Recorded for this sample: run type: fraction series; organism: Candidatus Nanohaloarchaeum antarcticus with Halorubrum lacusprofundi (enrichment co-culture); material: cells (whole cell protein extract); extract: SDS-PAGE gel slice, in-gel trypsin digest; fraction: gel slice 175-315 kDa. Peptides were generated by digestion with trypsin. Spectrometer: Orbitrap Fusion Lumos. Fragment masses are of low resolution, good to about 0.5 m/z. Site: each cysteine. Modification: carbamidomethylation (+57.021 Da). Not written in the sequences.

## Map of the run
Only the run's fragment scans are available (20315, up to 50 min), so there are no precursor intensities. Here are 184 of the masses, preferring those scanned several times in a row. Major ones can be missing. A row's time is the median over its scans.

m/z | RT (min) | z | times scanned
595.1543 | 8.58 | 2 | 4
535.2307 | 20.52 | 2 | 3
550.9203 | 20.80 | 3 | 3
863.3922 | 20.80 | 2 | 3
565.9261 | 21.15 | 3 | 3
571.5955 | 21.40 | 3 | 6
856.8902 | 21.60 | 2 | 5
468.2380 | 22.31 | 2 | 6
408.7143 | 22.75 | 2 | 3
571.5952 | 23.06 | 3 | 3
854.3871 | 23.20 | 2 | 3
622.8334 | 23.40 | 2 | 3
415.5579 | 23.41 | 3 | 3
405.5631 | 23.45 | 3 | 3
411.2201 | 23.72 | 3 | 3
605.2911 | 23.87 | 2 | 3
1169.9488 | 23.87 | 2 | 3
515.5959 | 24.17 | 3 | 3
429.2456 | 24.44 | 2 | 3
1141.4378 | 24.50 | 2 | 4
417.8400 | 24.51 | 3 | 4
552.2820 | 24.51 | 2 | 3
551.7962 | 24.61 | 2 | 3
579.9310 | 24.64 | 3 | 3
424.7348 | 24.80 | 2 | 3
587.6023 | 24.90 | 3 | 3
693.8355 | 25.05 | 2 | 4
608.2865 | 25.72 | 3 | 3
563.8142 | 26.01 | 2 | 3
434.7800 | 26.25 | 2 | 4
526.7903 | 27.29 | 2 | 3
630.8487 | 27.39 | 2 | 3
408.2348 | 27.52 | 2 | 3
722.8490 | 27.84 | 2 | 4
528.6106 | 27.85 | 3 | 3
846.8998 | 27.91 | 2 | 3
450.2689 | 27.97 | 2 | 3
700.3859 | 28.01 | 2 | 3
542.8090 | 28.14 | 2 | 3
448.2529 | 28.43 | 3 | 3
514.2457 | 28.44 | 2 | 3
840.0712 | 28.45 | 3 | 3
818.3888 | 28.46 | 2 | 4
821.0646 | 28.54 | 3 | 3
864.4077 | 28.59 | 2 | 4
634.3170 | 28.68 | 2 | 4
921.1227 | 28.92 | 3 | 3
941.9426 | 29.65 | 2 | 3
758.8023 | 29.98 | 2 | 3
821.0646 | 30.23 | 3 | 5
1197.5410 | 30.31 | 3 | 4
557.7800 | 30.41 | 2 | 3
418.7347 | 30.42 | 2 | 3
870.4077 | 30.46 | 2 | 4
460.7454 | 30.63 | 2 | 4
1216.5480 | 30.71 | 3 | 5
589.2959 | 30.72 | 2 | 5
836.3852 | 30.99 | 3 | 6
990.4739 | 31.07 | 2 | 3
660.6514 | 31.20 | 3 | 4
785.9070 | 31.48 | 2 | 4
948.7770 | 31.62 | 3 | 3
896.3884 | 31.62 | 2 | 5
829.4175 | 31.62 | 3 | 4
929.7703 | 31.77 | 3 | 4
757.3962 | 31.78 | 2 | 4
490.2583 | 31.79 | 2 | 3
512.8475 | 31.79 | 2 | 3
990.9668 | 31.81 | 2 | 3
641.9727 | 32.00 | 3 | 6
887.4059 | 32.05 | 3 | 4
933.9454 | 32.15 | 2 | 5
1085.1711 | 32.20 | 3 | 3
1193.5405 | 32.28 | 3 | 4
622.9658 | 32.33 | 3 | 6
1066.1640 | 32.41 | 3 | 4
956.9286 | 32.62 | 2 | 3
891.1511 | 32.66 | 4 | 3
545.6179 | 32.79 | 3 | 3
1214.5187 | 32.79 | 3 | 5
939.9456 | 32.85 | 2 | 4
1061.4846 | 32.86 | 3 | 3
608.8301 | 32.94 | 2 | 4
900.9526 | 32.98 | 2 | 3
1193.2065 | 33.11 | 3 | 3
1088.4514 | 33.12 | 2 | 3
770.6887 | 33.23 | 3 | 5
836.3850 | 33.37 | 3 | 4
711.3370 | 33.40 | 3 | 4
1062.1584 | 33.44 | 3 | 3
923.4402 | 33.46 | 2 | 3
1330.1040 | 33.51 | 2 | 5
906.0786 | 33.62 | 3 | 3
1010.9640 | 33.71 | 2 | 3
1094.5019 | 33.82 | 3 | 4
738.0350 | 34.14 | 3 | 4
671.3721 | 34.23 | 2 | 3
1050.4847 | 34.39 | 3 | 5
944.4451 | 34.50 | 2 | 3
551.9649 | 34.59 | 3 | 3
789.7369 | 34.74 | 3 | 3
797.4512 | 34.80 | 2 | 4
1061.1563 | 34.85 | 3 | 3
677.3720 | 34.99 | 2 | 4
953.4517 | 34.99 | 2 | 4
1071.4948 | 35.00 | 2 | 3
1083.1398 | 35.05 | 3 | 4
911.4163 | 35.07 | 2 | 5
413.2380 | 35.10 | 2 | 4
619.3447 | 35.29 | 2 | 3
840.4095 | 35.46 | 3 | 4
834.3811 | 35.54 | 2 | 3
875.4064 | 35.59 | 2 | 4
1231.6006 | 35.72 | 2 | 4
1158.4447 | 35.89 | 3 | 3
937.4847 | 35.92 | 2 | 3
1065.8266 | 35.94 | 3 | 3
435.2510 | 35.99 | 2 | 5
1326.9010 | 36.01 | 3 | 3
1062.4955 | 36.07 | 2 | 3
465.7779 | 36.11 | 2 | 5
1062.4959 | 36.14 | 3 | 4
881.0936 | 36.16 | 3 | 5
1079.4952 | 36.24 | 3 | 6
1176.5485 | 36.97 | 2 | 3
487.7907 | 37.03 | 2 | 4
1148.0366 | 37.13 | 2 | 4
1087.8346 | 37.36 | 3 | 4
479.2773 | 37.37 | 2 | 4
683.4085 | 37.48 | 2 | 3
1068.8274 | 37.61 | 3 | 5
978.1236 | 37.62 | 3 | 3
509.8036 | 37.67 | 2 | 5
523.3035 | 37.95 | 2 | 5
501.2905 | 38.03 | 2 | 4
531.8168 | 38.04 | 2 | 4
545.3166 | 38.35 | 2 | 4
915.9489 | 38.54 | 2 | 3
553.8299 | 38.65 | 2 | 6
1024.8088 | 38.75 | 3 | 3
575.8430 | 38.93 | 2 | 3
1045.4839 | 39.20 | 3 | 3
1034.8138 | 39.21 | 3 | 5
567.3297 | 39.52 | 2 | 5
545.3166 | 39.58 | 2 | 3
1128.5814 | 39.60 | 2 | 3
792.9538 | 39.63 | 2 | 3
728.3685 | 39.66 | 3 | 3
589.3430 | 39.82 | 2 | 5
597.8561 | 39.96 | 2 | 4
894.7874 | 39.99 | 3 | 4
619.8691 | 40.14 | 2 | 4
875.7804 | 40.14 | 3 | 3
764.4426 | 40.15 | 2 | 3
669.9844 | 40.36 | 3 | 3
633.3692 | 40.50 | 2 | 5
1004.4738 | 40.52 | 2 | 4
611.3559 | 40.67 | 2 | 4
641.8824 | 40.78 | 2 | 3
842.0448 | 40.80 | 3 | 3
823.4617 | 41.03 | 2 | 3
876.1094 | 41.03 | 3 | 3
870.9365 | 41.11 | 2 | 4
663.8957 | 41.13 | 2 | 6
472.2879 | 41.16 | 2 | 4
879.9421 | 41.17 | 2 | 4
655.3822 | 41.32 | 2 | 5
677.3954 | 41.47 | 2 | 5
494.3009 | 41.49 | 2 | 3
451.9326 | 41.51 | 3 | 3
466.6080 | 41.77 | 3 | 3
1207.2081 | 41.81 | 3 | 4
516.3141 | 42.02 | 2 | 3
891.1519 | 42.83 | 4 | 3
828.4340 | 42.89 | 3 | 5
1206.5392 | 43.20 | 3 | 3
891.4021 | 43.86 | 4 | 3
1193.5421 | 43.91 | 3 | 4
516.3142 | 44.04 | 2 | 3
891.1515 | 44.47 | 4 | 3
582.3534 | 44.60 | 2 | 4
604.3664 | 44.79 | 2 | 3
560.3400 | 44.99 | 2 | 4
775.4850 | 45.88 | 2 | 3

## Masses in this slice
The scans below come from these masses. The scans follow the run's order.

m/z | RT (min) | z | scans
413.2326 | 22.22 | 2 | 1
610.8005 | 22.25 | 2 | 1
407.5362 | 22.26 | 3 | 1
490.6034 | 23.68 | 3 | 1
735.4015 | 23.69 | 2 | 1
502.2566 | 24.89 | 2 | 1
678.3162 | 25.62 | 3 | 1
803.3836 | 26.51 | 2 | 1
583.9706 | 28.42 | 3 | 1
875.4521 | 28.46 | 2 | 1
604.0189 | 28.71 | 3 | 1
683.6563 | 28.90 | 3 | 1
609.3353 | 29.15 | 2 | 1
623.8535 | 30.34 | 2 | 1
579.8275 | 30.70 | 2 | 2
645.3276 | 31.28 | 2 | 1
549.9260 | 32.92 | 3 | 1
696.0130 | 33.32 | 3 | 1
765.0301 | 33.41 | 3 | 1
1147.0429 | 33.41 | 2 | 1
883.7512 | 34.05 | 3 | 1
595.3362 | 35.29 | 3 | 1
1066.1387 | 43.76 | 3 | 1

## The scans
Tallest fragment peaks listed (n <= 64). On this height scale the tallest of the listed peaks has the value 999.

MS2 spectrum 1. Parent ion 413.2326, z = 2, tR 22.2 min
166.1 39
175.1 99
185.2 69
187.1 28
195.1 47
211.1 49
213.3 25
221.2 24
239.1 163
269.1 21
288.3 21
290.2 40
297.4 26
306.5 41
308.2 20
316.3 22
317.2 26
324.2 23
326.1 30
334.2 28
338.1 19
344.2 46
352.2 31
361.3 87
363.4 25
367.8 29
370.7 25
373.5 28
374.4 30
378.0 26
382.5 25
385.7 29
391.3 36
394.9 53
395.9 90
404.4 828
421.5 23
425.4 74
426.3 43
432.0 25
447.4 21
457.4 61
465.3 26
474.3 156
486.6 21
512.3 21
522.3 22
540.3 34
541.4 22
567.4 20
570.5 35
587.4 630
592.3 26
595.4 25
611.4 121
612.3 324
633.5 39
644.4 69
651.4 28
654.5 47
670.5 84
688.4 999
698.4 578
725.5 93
Likeliest peptide: HTLIGER
Match probability: 0.99
Not ruled out: n/a
Peaks accounted for:
y1 +R	175.1
y3 +GE	361.3
y4 +I	474.3
y5 +L	587.4
y6 +T	688.4
b2 +HT	239.1
b3 +L	352.2
b4 +I	465.3
b5 +G	522.3
b6 +E	651.4
y3-NH3	344.2
y6-H2O	670.5
b2-H2O	221.2
b3-H2O	334.2
a2	211.1
a3	324.2
precursor-H2O(2+)	404.4

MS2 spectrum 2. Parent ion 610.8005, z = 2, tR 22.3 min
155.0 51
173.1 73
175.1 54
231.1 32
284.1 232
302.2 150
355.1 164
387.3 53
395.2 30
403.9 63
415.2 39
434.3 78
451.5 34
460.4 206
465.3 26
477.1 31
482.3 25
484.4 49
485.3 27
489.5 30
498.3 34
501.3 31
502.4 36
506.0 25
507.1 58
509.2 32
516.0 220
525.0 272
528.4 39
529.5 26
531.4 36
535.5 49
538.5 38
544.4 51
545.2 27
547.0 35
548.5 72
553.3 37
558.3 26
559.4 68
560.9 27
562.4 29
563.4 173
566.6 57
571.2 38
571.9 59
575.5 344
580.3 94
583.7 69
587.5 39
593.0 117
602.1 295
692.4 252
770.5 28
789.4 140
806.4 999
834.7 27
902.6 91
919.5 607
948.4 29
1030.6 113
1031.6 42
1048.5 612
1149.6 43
Likeliest peptide: ATEINEEMKR
Match probability: 0.99
Not ruled out: n/a
Peaks accounted for:
y1 +R	175.1
y3 +MK	434.3
y4 +E	563.4
y5 +E	692.4
y6 +N	806.4
y6(2+)	403.9
y7 +I	919.5
y7(2+)	460.4
y8 +E	1048.5
y8(2+)	525.0
y9 +T	1149.6
y9(2+)	575.5
b2 +AT	173.1
b3 +E	302.2
b4 +I	415.2
y6-NH3	789.4
y7-NH3	902.6
y8-H2O	1030.6
y8-H2O(2+)	516.0
b3-H2O	284.1
a4	387.3
a5	501.3
precursor-H2O(2+)	602.1

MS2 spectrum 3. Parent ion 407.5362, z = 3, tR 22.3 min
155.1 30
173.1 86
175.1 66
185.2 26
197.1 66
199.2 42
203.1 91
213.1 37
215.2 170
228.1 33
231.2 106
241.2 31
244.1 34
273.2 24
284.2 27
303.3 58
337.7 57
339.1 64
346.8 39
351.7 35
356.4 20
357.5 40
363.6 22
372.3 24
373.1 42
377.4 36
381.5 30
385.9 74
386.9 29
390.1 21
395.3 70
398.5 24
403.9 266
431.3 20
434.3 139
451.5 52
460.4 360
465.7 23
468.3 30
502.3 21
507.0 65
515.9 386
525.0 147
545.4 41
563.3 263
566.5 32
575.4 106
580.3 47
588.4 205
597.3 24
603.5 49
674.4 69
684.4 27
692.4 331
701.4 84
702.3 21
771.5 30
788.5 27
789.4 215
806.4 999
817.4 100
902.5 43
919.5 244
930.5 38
Same neutral mass as scan 2, at another charge and at about the same time. Shared peaks include that scan's y4, y5, y6, y6(2+), y7, y7(2+), y8(2+) and y9(2+).
Likeliest peptide: ATEINEEMKR
Match probability: 0.99
Not ruled out: n/a
Peaks accounted for:
y1 +R	175.1
y2 +K	303.3
y3 +M	434.3
y4 +E	563.3
y5 +E	692.4
y5(2+)	346.8
y6 +N	806.4
y6(2+)	403.9
y7 +I	919.5
y7(2+)	460.4
y8(2+) +E	525.0
y9(2+) +T	575.4
b2 +AT	173.1
y4-H2O	545.4
y5-H2O	674.4
y6-H2O	788.5
y6-NH3	789.4
y8-H2O(2+)	515.9
b2-H2O	155.1
b3-H2O	284.2

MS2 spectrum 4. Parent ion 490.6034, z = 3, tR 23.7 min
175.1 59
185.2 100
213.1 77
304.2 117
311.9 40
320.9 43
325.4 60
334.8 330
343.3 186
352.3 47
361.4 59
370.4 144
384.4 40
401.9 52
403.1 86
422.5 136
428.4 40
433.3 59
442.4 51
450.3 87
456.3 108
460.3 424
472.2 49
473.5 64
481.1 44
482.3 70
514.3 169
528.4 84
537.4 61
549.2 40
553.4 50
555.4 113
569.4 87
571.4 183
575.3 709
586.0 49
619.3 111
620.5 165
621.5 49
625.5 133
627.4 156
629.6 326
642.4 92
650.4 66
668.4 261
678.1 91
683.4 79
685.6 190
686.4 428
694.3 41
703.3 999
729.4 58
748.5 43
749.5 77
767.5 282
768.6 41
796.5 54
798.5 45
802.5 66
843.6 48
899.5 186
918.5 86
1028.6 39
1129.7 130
Likeliest peptide: VLKTEPVQDGVER
Match probability: 0.99
Not ruled out: n/a
Peaks accounted for:
y1 +R	175.1
y2 +E	304.2
y4 +GV	460.3
y5 +D	575.3
y6 +Q	703.3
y6(2+)	352.3
y7 +V	802.5
y7(2+)	401.9
y8 +P	899.5
y8(2+)	450.3
y9 +E	1028.6
y10 +T	1129.7
y11(2+) +K	629.6
b2 +VL	213.1
b5 +KTE	571.4
b6 +P	668.4
b6(2+)	334.8
b7 +V	767.5
b7(2+)	384.4
y6-H2O(2+)	343.3
y11-H2O(2+)	620.5
b5-H2O	553.4
b6-H2O	650.4
b7-H2O	749.5
a2	185.2
b7 isotope	768.6

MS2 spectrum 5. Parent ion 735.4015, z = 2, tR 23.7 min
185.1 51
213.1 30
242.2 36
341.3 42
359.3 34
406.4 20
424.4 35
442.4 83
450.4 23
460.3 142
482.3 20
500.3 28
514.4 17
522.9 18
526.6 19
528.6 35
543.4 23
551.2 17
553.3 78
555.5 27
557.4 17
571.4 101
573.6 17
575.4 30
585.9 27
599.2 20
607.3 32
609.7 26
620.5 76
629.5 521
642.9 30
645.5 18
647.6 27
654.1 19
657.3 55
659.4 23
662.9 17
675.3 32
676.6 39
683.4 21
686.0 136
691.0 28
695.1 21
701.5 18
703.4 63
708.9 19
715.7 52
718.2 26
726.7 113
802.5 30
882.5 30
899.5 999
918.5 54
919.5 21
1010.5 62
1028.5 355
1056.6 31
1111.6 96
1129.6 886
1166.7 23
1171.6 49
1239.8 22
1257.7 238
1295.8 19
Same neutral mass as scan 4, at another charge and at about the same time. Recurring here: that scan's y5, y6, y7, y8, y8(2+), y9, y10 and y11(2+).
Likeliest peptide: VLKTEPVQDGVER
Match probability: 0.99
Not ruled out: n/a
Peaks accounted for:
y4	460.3
y5 +D	575.4
y6 +Q	703.4
y7 +V	802.5
y8 +P	899.5
y8(2+)	450.4
y9 +E	1028.5
y10 +T	1129.6
y11 +K	1257.7
y11(2+)	629.5
y12(2+) +L	686.0
b2 +VL	213.1
b3 +K	341.3
b4 +T	442.4
b5 +E	571.4
b11	1166.7
b12 +E	1295.8
y5-H2O	557.4
y8-NH3	882.5
y10-H2O	1111.6
y11-H2O	1239.8
b4-H2O	424.4
a2	185.1
a5	543.4
precursor-H2O(2+)	726.7

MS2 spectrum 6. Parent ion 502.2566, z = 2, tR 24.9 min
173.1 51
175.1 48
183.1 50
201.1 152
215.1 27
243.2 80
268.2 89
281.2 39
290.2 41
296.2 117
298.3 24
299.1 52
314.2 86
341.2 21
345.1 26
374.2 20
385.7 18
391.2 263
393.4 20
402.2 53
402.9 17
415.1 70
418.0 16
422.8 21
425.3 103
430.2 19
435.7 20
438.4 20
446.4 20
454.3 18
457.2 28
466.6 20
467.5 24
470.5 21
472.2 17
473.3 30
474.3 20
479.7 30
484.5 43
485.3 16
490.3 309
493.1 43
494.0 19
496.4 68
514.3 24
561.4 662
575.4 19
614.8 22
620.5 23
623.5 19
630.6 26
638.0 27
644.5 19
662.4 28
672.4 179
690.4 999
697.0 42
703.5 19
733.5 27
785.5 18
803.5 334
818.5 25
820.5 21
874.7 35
Likeliest peptide: EAIEAVTDR
Match probability: 0.99
Not ruled out: n/a
Peaks accounted for:
y1 +R	175.1
y2 +D	290.2
y3 +T	391.2
y4 +V	490.3
y5 +A	561.4
y5(2+)	281.2
y6 +E	690.4
y7 +I	803.5
y7(2+)	402.2
b2 +EA	201.1
b3 +I	314.2
b5 +EA	514.3
y3-NH3	374.2
y4-NH3	473.3
y6-H2O	672.4
b2-H2O	183.1
b3-H2O	296.2
b4-H2O	425.3
b5-H2O	496.4
a2	173.1

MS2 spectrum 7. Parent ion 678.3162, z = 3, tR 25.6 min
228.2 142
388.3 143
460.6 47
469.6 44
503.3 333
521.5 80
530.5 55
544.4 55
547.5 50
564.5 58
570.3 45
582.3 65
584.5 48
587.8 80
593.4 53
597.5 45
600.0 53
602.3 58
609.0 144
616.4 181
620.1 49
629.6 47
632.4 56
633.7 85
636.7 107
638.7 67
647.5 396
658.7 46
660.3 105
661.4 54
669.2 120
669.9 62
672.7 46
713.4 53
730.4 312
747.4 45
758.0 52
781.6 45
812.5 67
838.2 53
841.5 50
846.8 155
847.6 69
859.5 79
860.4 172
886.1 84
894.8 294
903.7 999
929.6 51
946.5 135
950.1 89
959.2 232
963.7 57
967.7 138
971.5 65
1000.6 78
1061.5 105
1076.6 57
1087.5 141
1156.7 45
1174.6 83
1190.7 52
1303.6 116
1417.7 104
Likeliest peptide: VQLARDECDSENLDAAAR
Match probability: 0.99
Not ruled out: n/a
Peaks accounted for:
y4	388.3
y5 +D	503.3
y6 +L	616.4
y7 +N	730.4
y8 +E	859.5
y9 +S	946.5
y10 +D	1061.5
y15(2+)	846.8
y16(2+) +L	903.7
y17(2+) +Q	967.7
b2 +VQ	228.2
b7	812.5
b9 +CD	1087.5
b9(2+)	544.4
b10 +S	1174.6
b10(2+)	587.8
b11 +E	1303.6
b12 +N	1417.7
y7-NH3	713.4
y8-H2O	841.5

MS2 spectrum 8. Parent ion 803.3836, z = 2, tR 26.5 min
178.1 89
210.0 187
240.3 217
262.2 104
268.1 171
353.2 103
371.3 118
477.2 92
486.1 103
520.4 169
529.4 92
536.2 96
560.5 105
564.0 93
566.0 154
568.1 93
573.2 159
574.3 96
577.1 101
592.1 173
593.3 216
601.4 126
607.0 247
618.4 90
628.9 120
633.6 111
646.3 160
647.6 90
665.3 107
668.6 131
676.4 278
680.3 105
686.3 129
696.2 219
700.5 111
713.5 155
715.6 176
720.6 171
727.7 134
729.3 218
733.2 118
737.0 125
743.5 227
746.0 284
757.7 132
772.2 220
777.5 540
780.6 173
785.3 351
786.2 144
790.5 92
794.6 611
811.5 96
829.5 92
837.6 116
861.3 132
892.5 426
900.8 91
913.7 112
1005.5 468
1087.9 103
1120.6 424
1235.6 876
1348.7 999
Likeliest peptide: EKLDDLDTGVEESR
Match probability: 0.99
Not ruled out: n/a
Peaks accounted for:
y2 +SR	262.2
y4 +EE	520.4
y6 +GV	676.4
y7 +T	777.5
y8 +D	892.5
y9 +L	1005.5
y10 +D	1120.6
y11 +D	1235.6
y11(2+)	618.4
y12 +L	1348.7
b3 +EKL	371.3
b5 +DD	601.4
b7 +LD	829.5
b2-H2O	240.3
b7-H2O	811.5
precursor-H2O(2+)	794.6

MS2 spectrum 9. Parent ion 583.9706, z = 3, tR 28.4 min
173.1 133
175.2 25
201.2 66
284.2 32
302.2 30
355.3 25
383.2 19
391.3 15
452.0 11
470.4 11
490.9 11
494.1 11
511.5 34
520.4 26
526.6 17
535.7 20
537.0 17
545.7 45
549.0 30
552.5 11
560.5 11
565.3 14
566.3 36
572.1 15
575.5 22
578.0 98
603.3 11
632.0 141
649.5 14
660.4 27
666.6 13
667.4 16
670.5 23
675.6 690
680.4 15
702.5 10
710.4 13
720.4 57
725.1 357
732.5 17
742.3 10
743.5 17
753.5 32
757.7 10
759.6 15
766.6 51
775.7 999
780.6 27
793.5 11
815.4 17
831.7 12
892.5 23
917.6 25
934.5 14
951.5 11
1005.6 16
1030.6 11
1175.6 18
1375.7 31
Likeliest peptide: SLTVSGDRTISIETDR
Match probability: 0.99
Not ruled out: n/a
Peaks accounted for:
y1 +R	175.2
y4 +ETD	520.4
y6 +SI	720.4
y9(2+) +RTI	545.7
y11(2+) +GD	632.0
y12(2+) +S	675.6
y13(2+) +V	725.1
y14(2+) +T	775.7
b2 +SL	201.2
b3 +T	302.2
b7	660.4
b9 +RT	917.6
b10 +I	1030.6
y14-H2O(2+)	766.6
b3-H2O	284.2
a2	173.1
precursor-H2O(3+)	578.0

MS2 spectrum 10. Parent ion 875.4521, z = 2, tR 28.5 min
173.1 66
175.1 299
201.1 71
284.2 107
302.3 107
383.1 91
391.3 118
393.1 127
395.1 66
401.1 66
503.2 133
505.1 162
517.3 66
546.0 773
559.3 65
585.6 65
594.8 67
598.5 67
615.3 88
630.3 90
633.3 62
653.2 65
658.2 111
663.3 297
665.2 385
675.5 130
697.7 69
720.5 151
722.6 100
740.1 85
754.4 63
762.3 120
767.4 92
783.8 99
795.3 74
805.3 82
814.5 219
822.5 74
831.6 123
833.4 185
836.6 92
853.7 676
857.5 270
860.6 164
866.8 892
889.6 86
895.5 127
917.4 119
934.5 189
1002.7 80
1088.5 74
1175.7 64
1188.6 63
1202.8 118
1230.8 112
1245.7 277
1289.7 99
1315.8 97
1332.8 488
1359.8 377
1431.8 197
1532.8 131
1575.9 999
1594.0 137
The same neutral mass as scan 9, at another charge and at about the same time. Recurring here: scan 9's b2, b3, b9, y1, y6, y9(2+) and y12(2+).
Likeliest peptide: SLTVSGDRTISIETDR
Match probability: 0.99
Not ruled out: n/a
Peaks accounted for:
y1 +R	175.1
y3 +TD	391.3
y5 +IE	633.3
y6 +S	720.5
y7 +I	833.4
y8 +T	934.5
y9(2+) +R	546.0
y12(2+) +SGD	675.5
b2 +SL	201.1
b3 +T	302.3
b4 +V	401.1
b9	917.4
b11(2+) +IS	559.3
b12 +I	1230.8
b13 +E	1359.8
b15 +TD	1575.9
y4-NH3	503.2
y5-H2O	615.3
y10-NH3	1188.6
y11-NH3	1245.7
y12-NH3	1332.8
y13-NH3	1431.8
y14-NH3	1532.8
b3-H2O	284.2
b4-H2O	383.1
a2	173.1
a6	517.3
a9	889.6
a10	1002.7
a12	1202.8
precursor-H2O(2+)	866.8

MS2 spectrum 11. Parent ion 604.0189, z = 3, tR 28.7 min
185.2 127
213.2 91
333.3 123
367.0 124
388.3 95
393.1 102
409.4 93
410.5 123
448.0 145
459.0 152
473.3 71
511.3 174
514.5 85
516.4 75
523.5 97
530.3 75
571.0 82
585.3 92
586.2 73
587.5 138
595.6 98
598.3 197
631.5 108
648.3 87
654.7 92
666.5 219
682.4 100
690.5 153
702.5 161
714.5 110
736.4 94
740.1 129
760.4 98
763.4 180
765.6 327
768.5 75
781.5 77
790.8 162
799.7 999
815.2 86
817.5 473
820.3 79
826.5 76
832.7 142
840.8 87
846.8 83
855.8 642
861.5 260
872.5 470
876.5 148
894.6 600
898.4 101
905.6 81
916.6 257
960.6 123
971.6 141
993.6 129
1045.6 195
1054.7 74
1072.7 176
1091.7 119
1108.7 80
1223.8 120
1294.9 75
Likeliest peptide: VLSRPLVEVDDAKGLAK
Match probability: 0.99
Not ruled out: n/a
Peaks accounted for:
y4	388.3
y5 +K	516.4
y6 +A	587.5
y7 +D	702.5
y8 +D	817.5
y8(2+)	409.4
y9 +V	916.6
y9(2+)	459.0
y10 +E	1045.6
y10(2+)	523.5
y15(2+)	799.7
y16(2+) +L	855.8
b2 +VL	213.2
b6	666.5
b7 +V	765.6
b8 +E	894.6
b8(2+)	448.0
b9 +V	993.6
b10 +D	1108.7
b11 +D	1223.8
b12 +A	1294.9
b12(2+)	648.3
b16(2+)	832.7
y10-H2O(2+)	514.5
a2	185.2
precursor-H2O(3+)	598.3

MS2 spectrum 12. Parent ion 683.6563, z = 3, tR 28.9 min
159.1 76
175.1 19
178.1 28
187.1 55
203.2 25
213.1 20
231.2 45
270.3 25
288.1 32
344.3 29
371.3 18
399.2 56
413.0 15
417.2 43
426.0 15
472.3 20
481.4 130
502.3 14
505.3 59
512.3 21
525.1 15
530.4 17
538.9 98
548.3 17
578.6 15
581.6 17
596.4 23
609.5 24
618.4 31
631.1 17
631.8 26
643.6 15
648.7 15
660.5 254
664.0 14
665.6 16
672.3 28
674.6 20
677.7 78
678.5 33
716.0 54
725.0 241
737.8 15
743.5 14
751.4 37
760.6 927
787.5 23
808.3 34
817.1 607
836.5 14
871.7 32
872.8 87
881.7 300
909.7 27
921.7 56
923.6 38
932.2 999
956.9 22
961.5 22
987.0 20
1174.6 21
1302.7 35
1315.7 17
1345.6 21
Likeliest peptide: SVTEIAEGADDQREMLER
Match probability: 0.99
Not ruled out: n/a
Peaks accounted for:
y1 +R	175.1
y4 +MLE	548.3
y7 +QRE	961.5
y7(2+)	481.4
y8(2+) +D	538.9
y9(2+) +D	596.4
y10(2+) +A	631.8
y11(2+) +G	660.5
y12(2+) +E	725.0
y13(2+) +A	760.6
y15(2+) +EI	881.7
y16(2+) +T	932.2
b2 +SV	187.1
b3 +T	288.1
b8	787.5
y9-NH3	1174.6
y11-NH3	1302.7
y12-H2O(2+)	716.0
b5-H2O	512.3
a2	159.1
y14(2+) or b15(2+)	817.1

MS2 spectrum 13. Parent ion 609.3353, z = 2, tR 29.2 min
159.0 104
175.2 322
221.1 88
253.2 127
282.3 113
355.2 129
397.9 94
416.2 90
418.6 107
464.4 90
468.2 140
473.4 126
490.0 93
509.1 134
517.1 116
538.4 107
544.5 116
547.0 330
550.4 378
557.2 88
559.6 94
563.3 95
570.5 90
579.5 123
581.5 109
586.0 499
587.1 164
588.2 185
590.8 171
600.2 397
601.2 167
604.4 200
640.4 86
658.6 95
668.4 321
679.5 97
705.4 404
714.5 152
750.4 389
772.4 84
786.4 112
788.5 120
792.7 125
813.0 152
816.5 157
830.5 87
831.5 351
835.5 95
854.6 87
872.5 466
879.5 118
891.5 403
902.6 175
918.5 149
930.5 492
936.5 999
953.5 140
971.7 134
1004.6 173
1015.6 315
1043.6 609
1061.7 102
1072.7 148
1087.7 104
Likeliest peptide: ASEKQSIWIR
Match probability: 0.50
Not ruled out: n/a
Peaks accounted for:
y1 +R	175.2
b4	416.2
b9	1043.6
y7 or b8	930.5
precursor-H2O(2+)	600.2

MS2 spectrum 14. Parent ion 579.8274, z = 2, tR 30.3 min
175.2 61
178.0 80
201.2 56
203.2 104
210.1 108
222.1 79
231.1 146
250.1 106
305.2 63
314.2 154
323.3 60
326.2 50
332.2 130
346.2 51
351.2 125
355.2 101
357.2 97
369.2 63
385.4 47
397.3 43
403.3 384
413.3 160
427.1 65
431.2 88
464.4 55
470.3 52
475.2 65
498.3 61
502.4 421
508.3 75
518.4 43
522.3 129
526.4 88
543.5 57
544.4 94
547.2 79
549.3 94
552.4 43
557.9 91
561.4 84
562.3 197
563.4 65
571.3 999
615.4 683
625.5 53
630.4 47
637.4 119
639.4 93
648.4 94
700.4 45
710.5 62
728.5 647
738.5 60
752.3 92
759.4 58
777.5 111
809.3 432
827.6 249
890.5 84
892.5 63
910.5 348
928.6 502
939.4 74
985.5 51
Likeliest peptide: TETVLLVGGGGR
Match probability: 0.99
Not ruled out: n/a
Peaks accounted for:
y1 +R	175.2
y4 +GGG	346.2
y5 +G	403.3
y6 +V	502.4
y7 +L	615.4
y8 +L	728.5
y9 +V	827.6
y10 +T	928.6
b2 +TE	231.1
b3 +T	332.2
b4 +V	431.2
b5 +L	544.4
b3-H2O	314.2
b4-H2O	413.3
b5-H2O	526.4
b6-H2O	639.4
b7-H2O	738.5
a2	203.2

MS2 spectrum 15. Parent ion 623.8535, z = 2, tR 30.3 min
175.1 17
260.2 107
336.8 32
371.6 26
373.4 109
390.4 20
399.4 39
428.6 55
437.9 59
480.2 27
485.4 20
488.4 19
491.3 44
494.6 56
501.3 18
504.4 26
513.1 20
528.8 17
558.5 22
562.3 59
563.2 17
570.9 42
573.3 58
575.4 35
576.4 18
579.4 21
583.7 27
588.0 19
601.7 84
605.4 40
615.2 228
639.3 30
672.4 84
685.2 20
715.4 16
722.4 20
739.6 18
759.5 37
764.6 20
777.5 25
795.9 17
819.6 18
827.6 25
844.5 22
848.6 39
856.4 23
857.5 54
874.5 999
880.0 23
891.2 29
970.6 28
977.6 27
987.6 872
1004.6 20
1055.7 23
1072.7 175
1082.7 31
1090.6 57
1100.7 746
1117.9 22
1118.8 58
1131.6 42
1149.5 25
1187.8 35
Likeliest peptide: RLESSVSDLLK
Match probability: 0.99
Not ruled out: n/a
Peaks accounted for:
y2 +LK	260.2
y3 +L	373.4
y4 +D	488.4
y5 +S	575.4
y8 +SSV	848.6
y9 +E	977.6
y10 +L	1090.6
b3 +RLE	399.4
b5 +SS	573.3
b6 +V	672.4
b7 +S	759.5
b8 +D	874.5
b9 +L	987.6
b10 +L	1100.7
b8-H2O	856.4
b8-NH3	857.5
b9-NH3	970.6
b10-H2O	1082.7
y10-H2O or a10	1072.7
precursor-H2O(2+)	615.2

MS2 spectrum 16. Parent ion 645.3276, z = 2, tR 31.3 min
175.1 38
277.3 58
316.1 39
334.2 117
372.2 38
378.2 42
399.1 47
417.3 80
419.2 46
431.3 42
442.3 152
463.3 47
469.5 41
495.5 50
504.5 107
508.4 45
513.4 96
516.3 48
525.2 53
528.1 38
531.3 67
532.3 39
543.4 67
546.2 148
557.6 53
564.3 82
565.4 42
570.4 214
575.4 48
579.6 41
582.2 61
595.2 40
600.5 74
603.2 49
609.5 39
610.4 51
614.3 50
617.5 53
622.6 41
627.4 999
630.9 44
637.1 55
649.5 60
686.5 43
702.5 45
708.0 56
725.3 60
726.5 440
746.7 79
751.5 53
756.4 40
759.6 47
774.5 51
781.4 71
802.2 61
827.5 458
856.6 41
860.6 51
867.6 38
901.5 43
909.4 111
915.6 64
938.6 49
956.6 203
Likeliest peptide: DAFETVGGAPLGR
Match probability: 0.99
Not ruled out: n/a
Peaks accounted for:
y1 +R	175.1
y4 +PLG	442.3
y5 +A	513.4
y6 +G	570.4
y7 +G	627.4
y8 +V	726.5
y9 +T	827.5
y10 +E	956.6
b3 +DAF	334.2
b4 +E	463.3
b5 +T	564.3
y7-NH3	610.4
y10-H2O	938.6
b5-H2O	546.2

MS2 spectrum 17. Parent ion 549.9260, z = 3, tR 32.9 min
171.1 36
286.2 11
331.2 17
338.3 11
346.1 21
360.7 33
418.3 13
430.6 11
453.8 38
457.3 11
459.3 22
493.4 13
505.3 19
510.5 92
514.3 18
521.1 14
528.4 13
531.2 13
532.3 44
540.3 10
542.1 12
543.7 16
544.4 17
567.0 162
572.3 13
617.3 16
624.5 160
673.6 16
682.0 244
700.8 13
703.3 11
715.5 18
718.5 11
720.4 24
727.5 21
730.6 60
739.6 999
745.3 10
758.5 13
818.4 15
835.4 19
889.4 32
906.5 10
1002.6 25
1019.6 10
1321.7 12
Likeliest peptide: GLDDDILADEMERR
Match probability: 0.99
Not ruled out: n/a
Peaks accounted for:
y5	720.4
y5(2+)	360.7
y7(2+) +AD	453.8
y8(2+) +L	510.5
y9(2+) +I	567.0
y10(2+) +D	624.5
y11(2+) +D	682.0
y12(2+) +D	739.6
b2 +GL	171.1
y7-NH3	889.4
y8-NH3	1002.6
y12-H2O(2+)	730.6

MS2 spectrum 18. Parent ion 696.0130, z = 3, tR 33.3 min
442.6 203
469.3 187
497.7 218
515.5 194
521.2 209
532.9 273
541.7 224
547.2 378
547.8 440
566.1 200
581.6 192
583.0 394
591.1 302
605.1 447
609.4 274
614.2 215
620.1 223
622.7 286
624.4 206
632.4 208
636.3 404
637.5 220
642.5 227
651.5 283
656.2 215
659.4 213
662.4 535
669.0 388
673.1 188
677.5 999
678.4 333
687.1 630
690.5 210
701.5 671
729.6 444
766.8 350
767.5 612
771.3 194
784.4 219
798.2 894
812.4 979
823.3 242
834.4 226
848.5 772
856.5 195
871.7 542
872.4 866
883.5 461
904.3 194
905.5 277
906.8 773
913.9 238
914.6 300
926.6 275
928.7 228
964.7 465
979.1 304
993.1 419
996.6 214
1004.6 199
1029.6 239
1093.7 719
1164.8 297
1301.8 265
Likeliest peptide: TGDAFHRPVTVGYMYMLK
Match probability: 0.99
Not ruled out: n/a
Peaks accounted for:
y7	905.5
y8 +V	1004.6
y11 +PVT	1301.8
y11(2+)	651.5
y12(2+) +R	729.6
y13(2+) +H	798.2
y14(2+) +F	871.7
y14(3+)	581.6
y15(2+) +A	906.8
y15(3+)	605.1
y16(2+) +D	964.7
y17(2+) +G	993.1
y17(3+)	662.4
b10(2+)	541.7
b12(2+) +VG	620.1
b13(2+) +Y	701.5
b14(2+) +M	766.8
b15(3+) +Y	566.1
b16(2+) +M	913.9
y11-H2O(2+)	642.5
y6 or b15(2+)	848.5

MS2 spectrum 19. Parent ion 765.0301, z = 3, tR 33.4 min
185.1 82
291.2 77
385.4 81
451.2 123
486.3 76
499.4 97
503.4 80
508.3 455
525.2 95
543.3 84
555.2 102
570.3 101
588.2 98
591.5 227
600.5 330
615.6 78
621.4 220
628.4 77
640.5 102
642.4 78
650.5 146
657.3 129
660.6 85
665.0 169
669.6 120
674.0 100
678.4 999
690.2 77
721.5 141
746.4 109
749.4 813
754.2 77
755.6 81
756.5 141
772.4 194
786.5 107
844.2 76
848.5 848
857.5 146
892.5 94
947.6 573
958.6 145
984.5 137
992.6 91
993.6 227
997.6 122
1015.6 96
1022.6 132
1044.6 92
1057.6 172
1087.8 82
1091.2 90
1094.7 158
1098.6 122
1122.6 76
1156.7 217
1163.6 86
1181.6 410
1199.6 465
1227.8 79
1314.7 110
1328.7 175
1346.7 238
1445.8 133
Likeliest peptide: ALAETGNDPDNTFVVAGIGCSGK
Match probability: 0.99
Not ruled out: n/a
Peaks accounted for:
y3 +SGK	291.2
y4 +C	451.2
y5 +G	508.3
y6 +I	621.4
y7 +G	678.4
y8 +A	749.4
y9 +V	848.5
y10 +V	947.6
y11 +F	1094.7
b2 +AL	185.1
b4 +AE	385.4
b5 +T	486.3
b6 +G	543.3
b7 +N	657.3
b8 +D	772.4
b10 +PD	984.5
b11 +N	1098.6
b12 +T	1199.6
b12(2+)	600.5
b13 +F	1346.7
b13(2+)	674.0
b14 +V	1445.8
b6-H2O	525.2
b12-H2O	1181.6
b12-H2O(2+)	591.5
b13-H2O(2+)	665.0

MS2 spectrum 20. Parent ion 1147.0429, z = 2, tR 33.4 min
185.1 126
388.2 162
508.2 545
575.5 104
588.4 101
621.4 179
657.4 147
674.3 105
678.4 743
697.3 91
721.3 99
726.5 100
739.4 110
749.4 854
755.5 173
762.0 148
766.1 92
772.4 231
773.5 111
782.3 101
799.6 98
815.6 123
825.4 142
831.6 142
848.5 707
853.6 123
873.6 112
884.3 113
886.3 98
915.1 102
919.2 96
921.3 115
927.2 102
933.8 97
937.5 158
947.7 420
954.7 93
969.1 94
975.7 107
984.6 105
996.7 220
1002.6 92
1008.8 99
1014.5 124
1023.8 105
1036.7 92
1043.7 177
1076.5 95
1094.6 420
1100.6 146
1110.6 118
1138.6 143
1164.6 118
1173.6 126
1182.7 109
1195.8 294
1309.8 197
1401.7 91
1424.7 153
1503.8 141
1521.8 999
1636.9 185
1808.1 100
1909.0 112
Same neutral mass as scan 19, in a different charge state and at about the same time. The peaks in common include scan 19's b10, y5, y6, y7, y8, y9, y10 and y11.
Likeliest peptide: ALAETGNDPDNTFVVAGIGCSGK
Match probability: 0.99
Not ruled out: n/a
Peaks accounted for:
y5	508.2
y6 +I	621.4
y7 +G	678.4
y8 +A	749.4
y9 +V	848.5
y10 +V	947.7
y11 +F	1094.6
y12 +T	1195.8
y13 +N	1309.8
y14 +D	1424.7
y15 +P	1521.8
y16 +D	1636.9
y19 +TGN	1909.0
b2 +AL	185.1
b7	657.4
b8 +D	772.4
b10 +PD	984.6
y15-H2O	1503.8
b8-NH3	755.5
b8 isotope	773.5

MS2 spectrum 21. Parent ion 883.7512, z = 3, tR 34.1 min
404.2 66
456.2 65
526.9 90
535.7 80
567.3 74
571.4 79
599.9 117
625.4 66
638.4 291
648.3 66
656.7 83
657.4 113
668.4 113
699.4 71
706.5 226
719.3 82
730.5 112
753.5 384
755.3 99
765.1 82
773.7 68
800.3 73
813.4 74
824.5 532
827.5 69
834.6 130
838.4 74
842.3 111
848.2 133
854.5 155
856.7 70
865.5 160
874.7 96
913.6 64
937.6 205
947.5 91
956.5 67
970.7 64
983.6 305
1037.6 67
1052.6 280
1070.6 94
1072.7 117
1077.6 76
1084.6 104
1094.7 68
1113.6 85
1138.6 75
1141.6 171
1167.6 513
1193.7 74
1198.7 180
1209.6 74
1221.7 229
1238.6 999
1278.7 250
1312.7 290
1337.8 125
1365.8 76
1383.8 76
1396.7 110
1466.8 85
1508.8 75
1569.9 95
Likeliest peptide: IDARPDSVESAGNVADDLADAYTGAR
Match probability: 0.99
Not ruled out: n/a
Peaks accounted for:
y4	404.2
y5 +Y	567.3
y6 +A	638.4
y7 +D	753.5
y8 +A	824.5
y9 +L	937.6
y10 +D	1052.6
y11 +D	1167.6
y12 +A	1238.6
y13 +V	1337.8
y15 +GN	1508.8
b4	456.2
b6 +PD	668.4
b8 +SV	854.5
b9 +E	983.6
b10 +S	1070.6
b11 +A	1141.6
b11(2+)	571.4
b12 +G	1198.7
b12(2+)	599.9
b13 +N	1312.7
b13(2+)	656.7
b14(2+) +V	706.5
b18(2+)	913.6
b17-H2O(2+)	848.2
b24-H2O(2+)	1193.7
a11	1113.6
y10(2+) or b10-H2O(2+)	526.9

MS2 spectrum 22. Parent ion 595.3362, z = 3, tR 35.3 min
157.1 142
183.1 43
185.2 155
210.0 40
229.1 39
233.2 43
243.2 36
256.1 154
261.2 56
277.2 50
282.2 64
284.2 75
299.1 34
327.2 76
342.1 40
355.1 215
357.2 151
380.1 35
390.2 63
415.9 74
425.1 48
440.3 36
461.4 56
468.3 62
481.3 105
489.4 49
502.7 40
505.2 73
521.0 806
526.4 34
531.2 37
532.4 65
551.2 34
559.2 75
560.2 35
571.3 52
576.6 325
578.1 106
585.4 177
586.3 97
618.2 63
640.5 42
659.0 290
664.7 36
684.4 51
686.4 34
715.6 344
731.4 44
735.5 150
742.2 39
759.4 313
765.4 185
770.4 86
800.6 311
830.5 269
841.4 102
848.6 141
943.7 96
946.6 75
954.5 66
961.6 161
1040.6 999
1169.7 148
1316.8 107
Likeliest peptide: AIAVLFEPIAPEKTER
Match probability: 0.99
Not ruled out: n/a
Peaks accounted for:
y6	759.4
y7 +A	830.5
y7(2+)	415.9
y8 +I	943.7
y9 +P	1040.6
y9(2+)	521.0
y10 +E	1169.7
y10(2+)	585.4
y11 +F	1316.8
y11(2+)	659.0
y12(2+) +L	715.6
y13(2+) +V	765.4
y14(2+) +A	800.6
b2 +AI	185.2
b3 +A	256.1
b4 +V	355.1
b5 +L	468.3
b8 +FEP	841.4
b9 +I	954.5
y10-H2O(2+)	576.6
a2 or y1-H2O	157.1

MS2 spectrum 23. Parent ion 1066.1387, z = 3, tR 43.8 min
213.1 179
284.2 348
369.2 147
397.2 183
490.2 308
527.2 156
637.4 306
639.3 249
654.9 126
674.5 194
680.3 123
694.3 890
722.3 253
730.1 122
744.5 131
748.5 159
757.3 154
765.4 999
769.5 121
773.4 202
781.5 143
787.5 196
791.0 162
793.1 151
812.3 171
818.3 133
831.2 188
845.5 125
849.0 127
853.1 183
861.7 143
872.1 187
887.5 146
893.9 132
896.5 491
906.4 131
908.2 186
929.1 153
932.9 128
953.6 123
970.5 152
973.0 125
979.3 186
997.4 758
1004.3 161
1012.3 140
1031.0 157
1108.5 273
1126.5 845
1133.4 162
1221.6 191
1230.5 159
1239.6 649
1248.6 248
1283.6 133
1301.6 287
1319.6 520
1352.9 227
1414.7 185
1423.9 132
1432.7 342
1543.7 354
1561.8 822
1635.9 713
Likeliest peptide: ADGPDAFGGTDEDALEPDALLETMAGFGNSGR
Match probability: 0.99
Not ruled out: n/a
Peaks accounted for:
y5	490.2
y6 +F	637.4
y7 +G	694.3
y8 +A	765.4
y9 +M	896.5
y10 +T	997.4
y11 +E	1126.5
y12 +L	1239.6
y13 +L	1352.9
y14 +A	1423.9
y16 +PD	1635.9
y16(2+)	818.3
b6	527.2
b7 +F	674.5
b11	1004.3
b12 +E	1133.4
b13 +D	1248.6
b14 +A	1319.6
b15 +L	1432.7
b16 +E	1561.8
b16(2+)	781.5
b18(2+) +PD	887.5
y8-NH3	748.5
y11-H2O	1108.5
y12-H2O	1221.6
b13-H2O	1230.5
b14-H2O	1301.6
b15-H2O	1414.7
b16-H2O	1543.7
b20-H2O(2+)	970.5

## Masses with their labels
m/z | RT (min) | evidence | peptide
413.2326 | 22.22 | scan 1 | HTLIGER
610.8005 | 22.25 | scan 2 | ATEINEEMKR
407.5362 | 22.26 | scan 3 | ATEINEEMKR
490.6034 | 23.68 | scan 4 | VLKTEPVQDGVER
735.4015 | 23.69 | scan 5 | VLKTEPVQDGVER
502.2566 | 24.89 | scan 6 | EAIEAVTDR
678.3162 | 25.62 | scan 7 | VQLARDECDSENLDAAAR
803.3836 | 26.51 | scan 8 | EKLDDLDTGVEESR
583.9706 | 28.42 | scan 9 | SLTVSGDRTISIETDR
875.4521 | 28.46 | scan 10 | SLTVSGDRTISIETDR
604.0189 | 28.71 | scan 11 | VLSRPLVEVDDAKGLAK
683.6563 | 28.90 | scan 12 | SVTEIAEGADDQREMLER
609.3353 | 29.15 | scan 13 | ASEKQSIWIR (uncertain)
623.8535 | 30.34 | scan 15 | RLESSVSDLLK
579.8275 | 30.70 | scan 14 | TETVLLVGGGGR
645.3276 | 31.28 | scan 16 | DAFETVGGAPLGR
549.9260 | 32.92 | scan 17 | GLDDDILADEMERR
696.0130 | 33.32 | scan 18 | TGDAFHRPVTVGYMYMLK
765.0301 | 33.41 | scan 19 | ALAETGNDPDNTFVVAGIGCSGK
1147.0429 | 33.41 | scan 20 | ALAETGNDPDNTFVVAGIGCSGK
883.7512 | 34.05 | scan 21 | IDARPDSVESAGNVADDLADAYTGAR
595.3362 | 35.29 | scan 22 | AIAVLFEPIAPEKTER
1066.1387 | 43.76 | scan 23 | ADGPDAFGGTDEDALEPDALLETMAGFGNSGR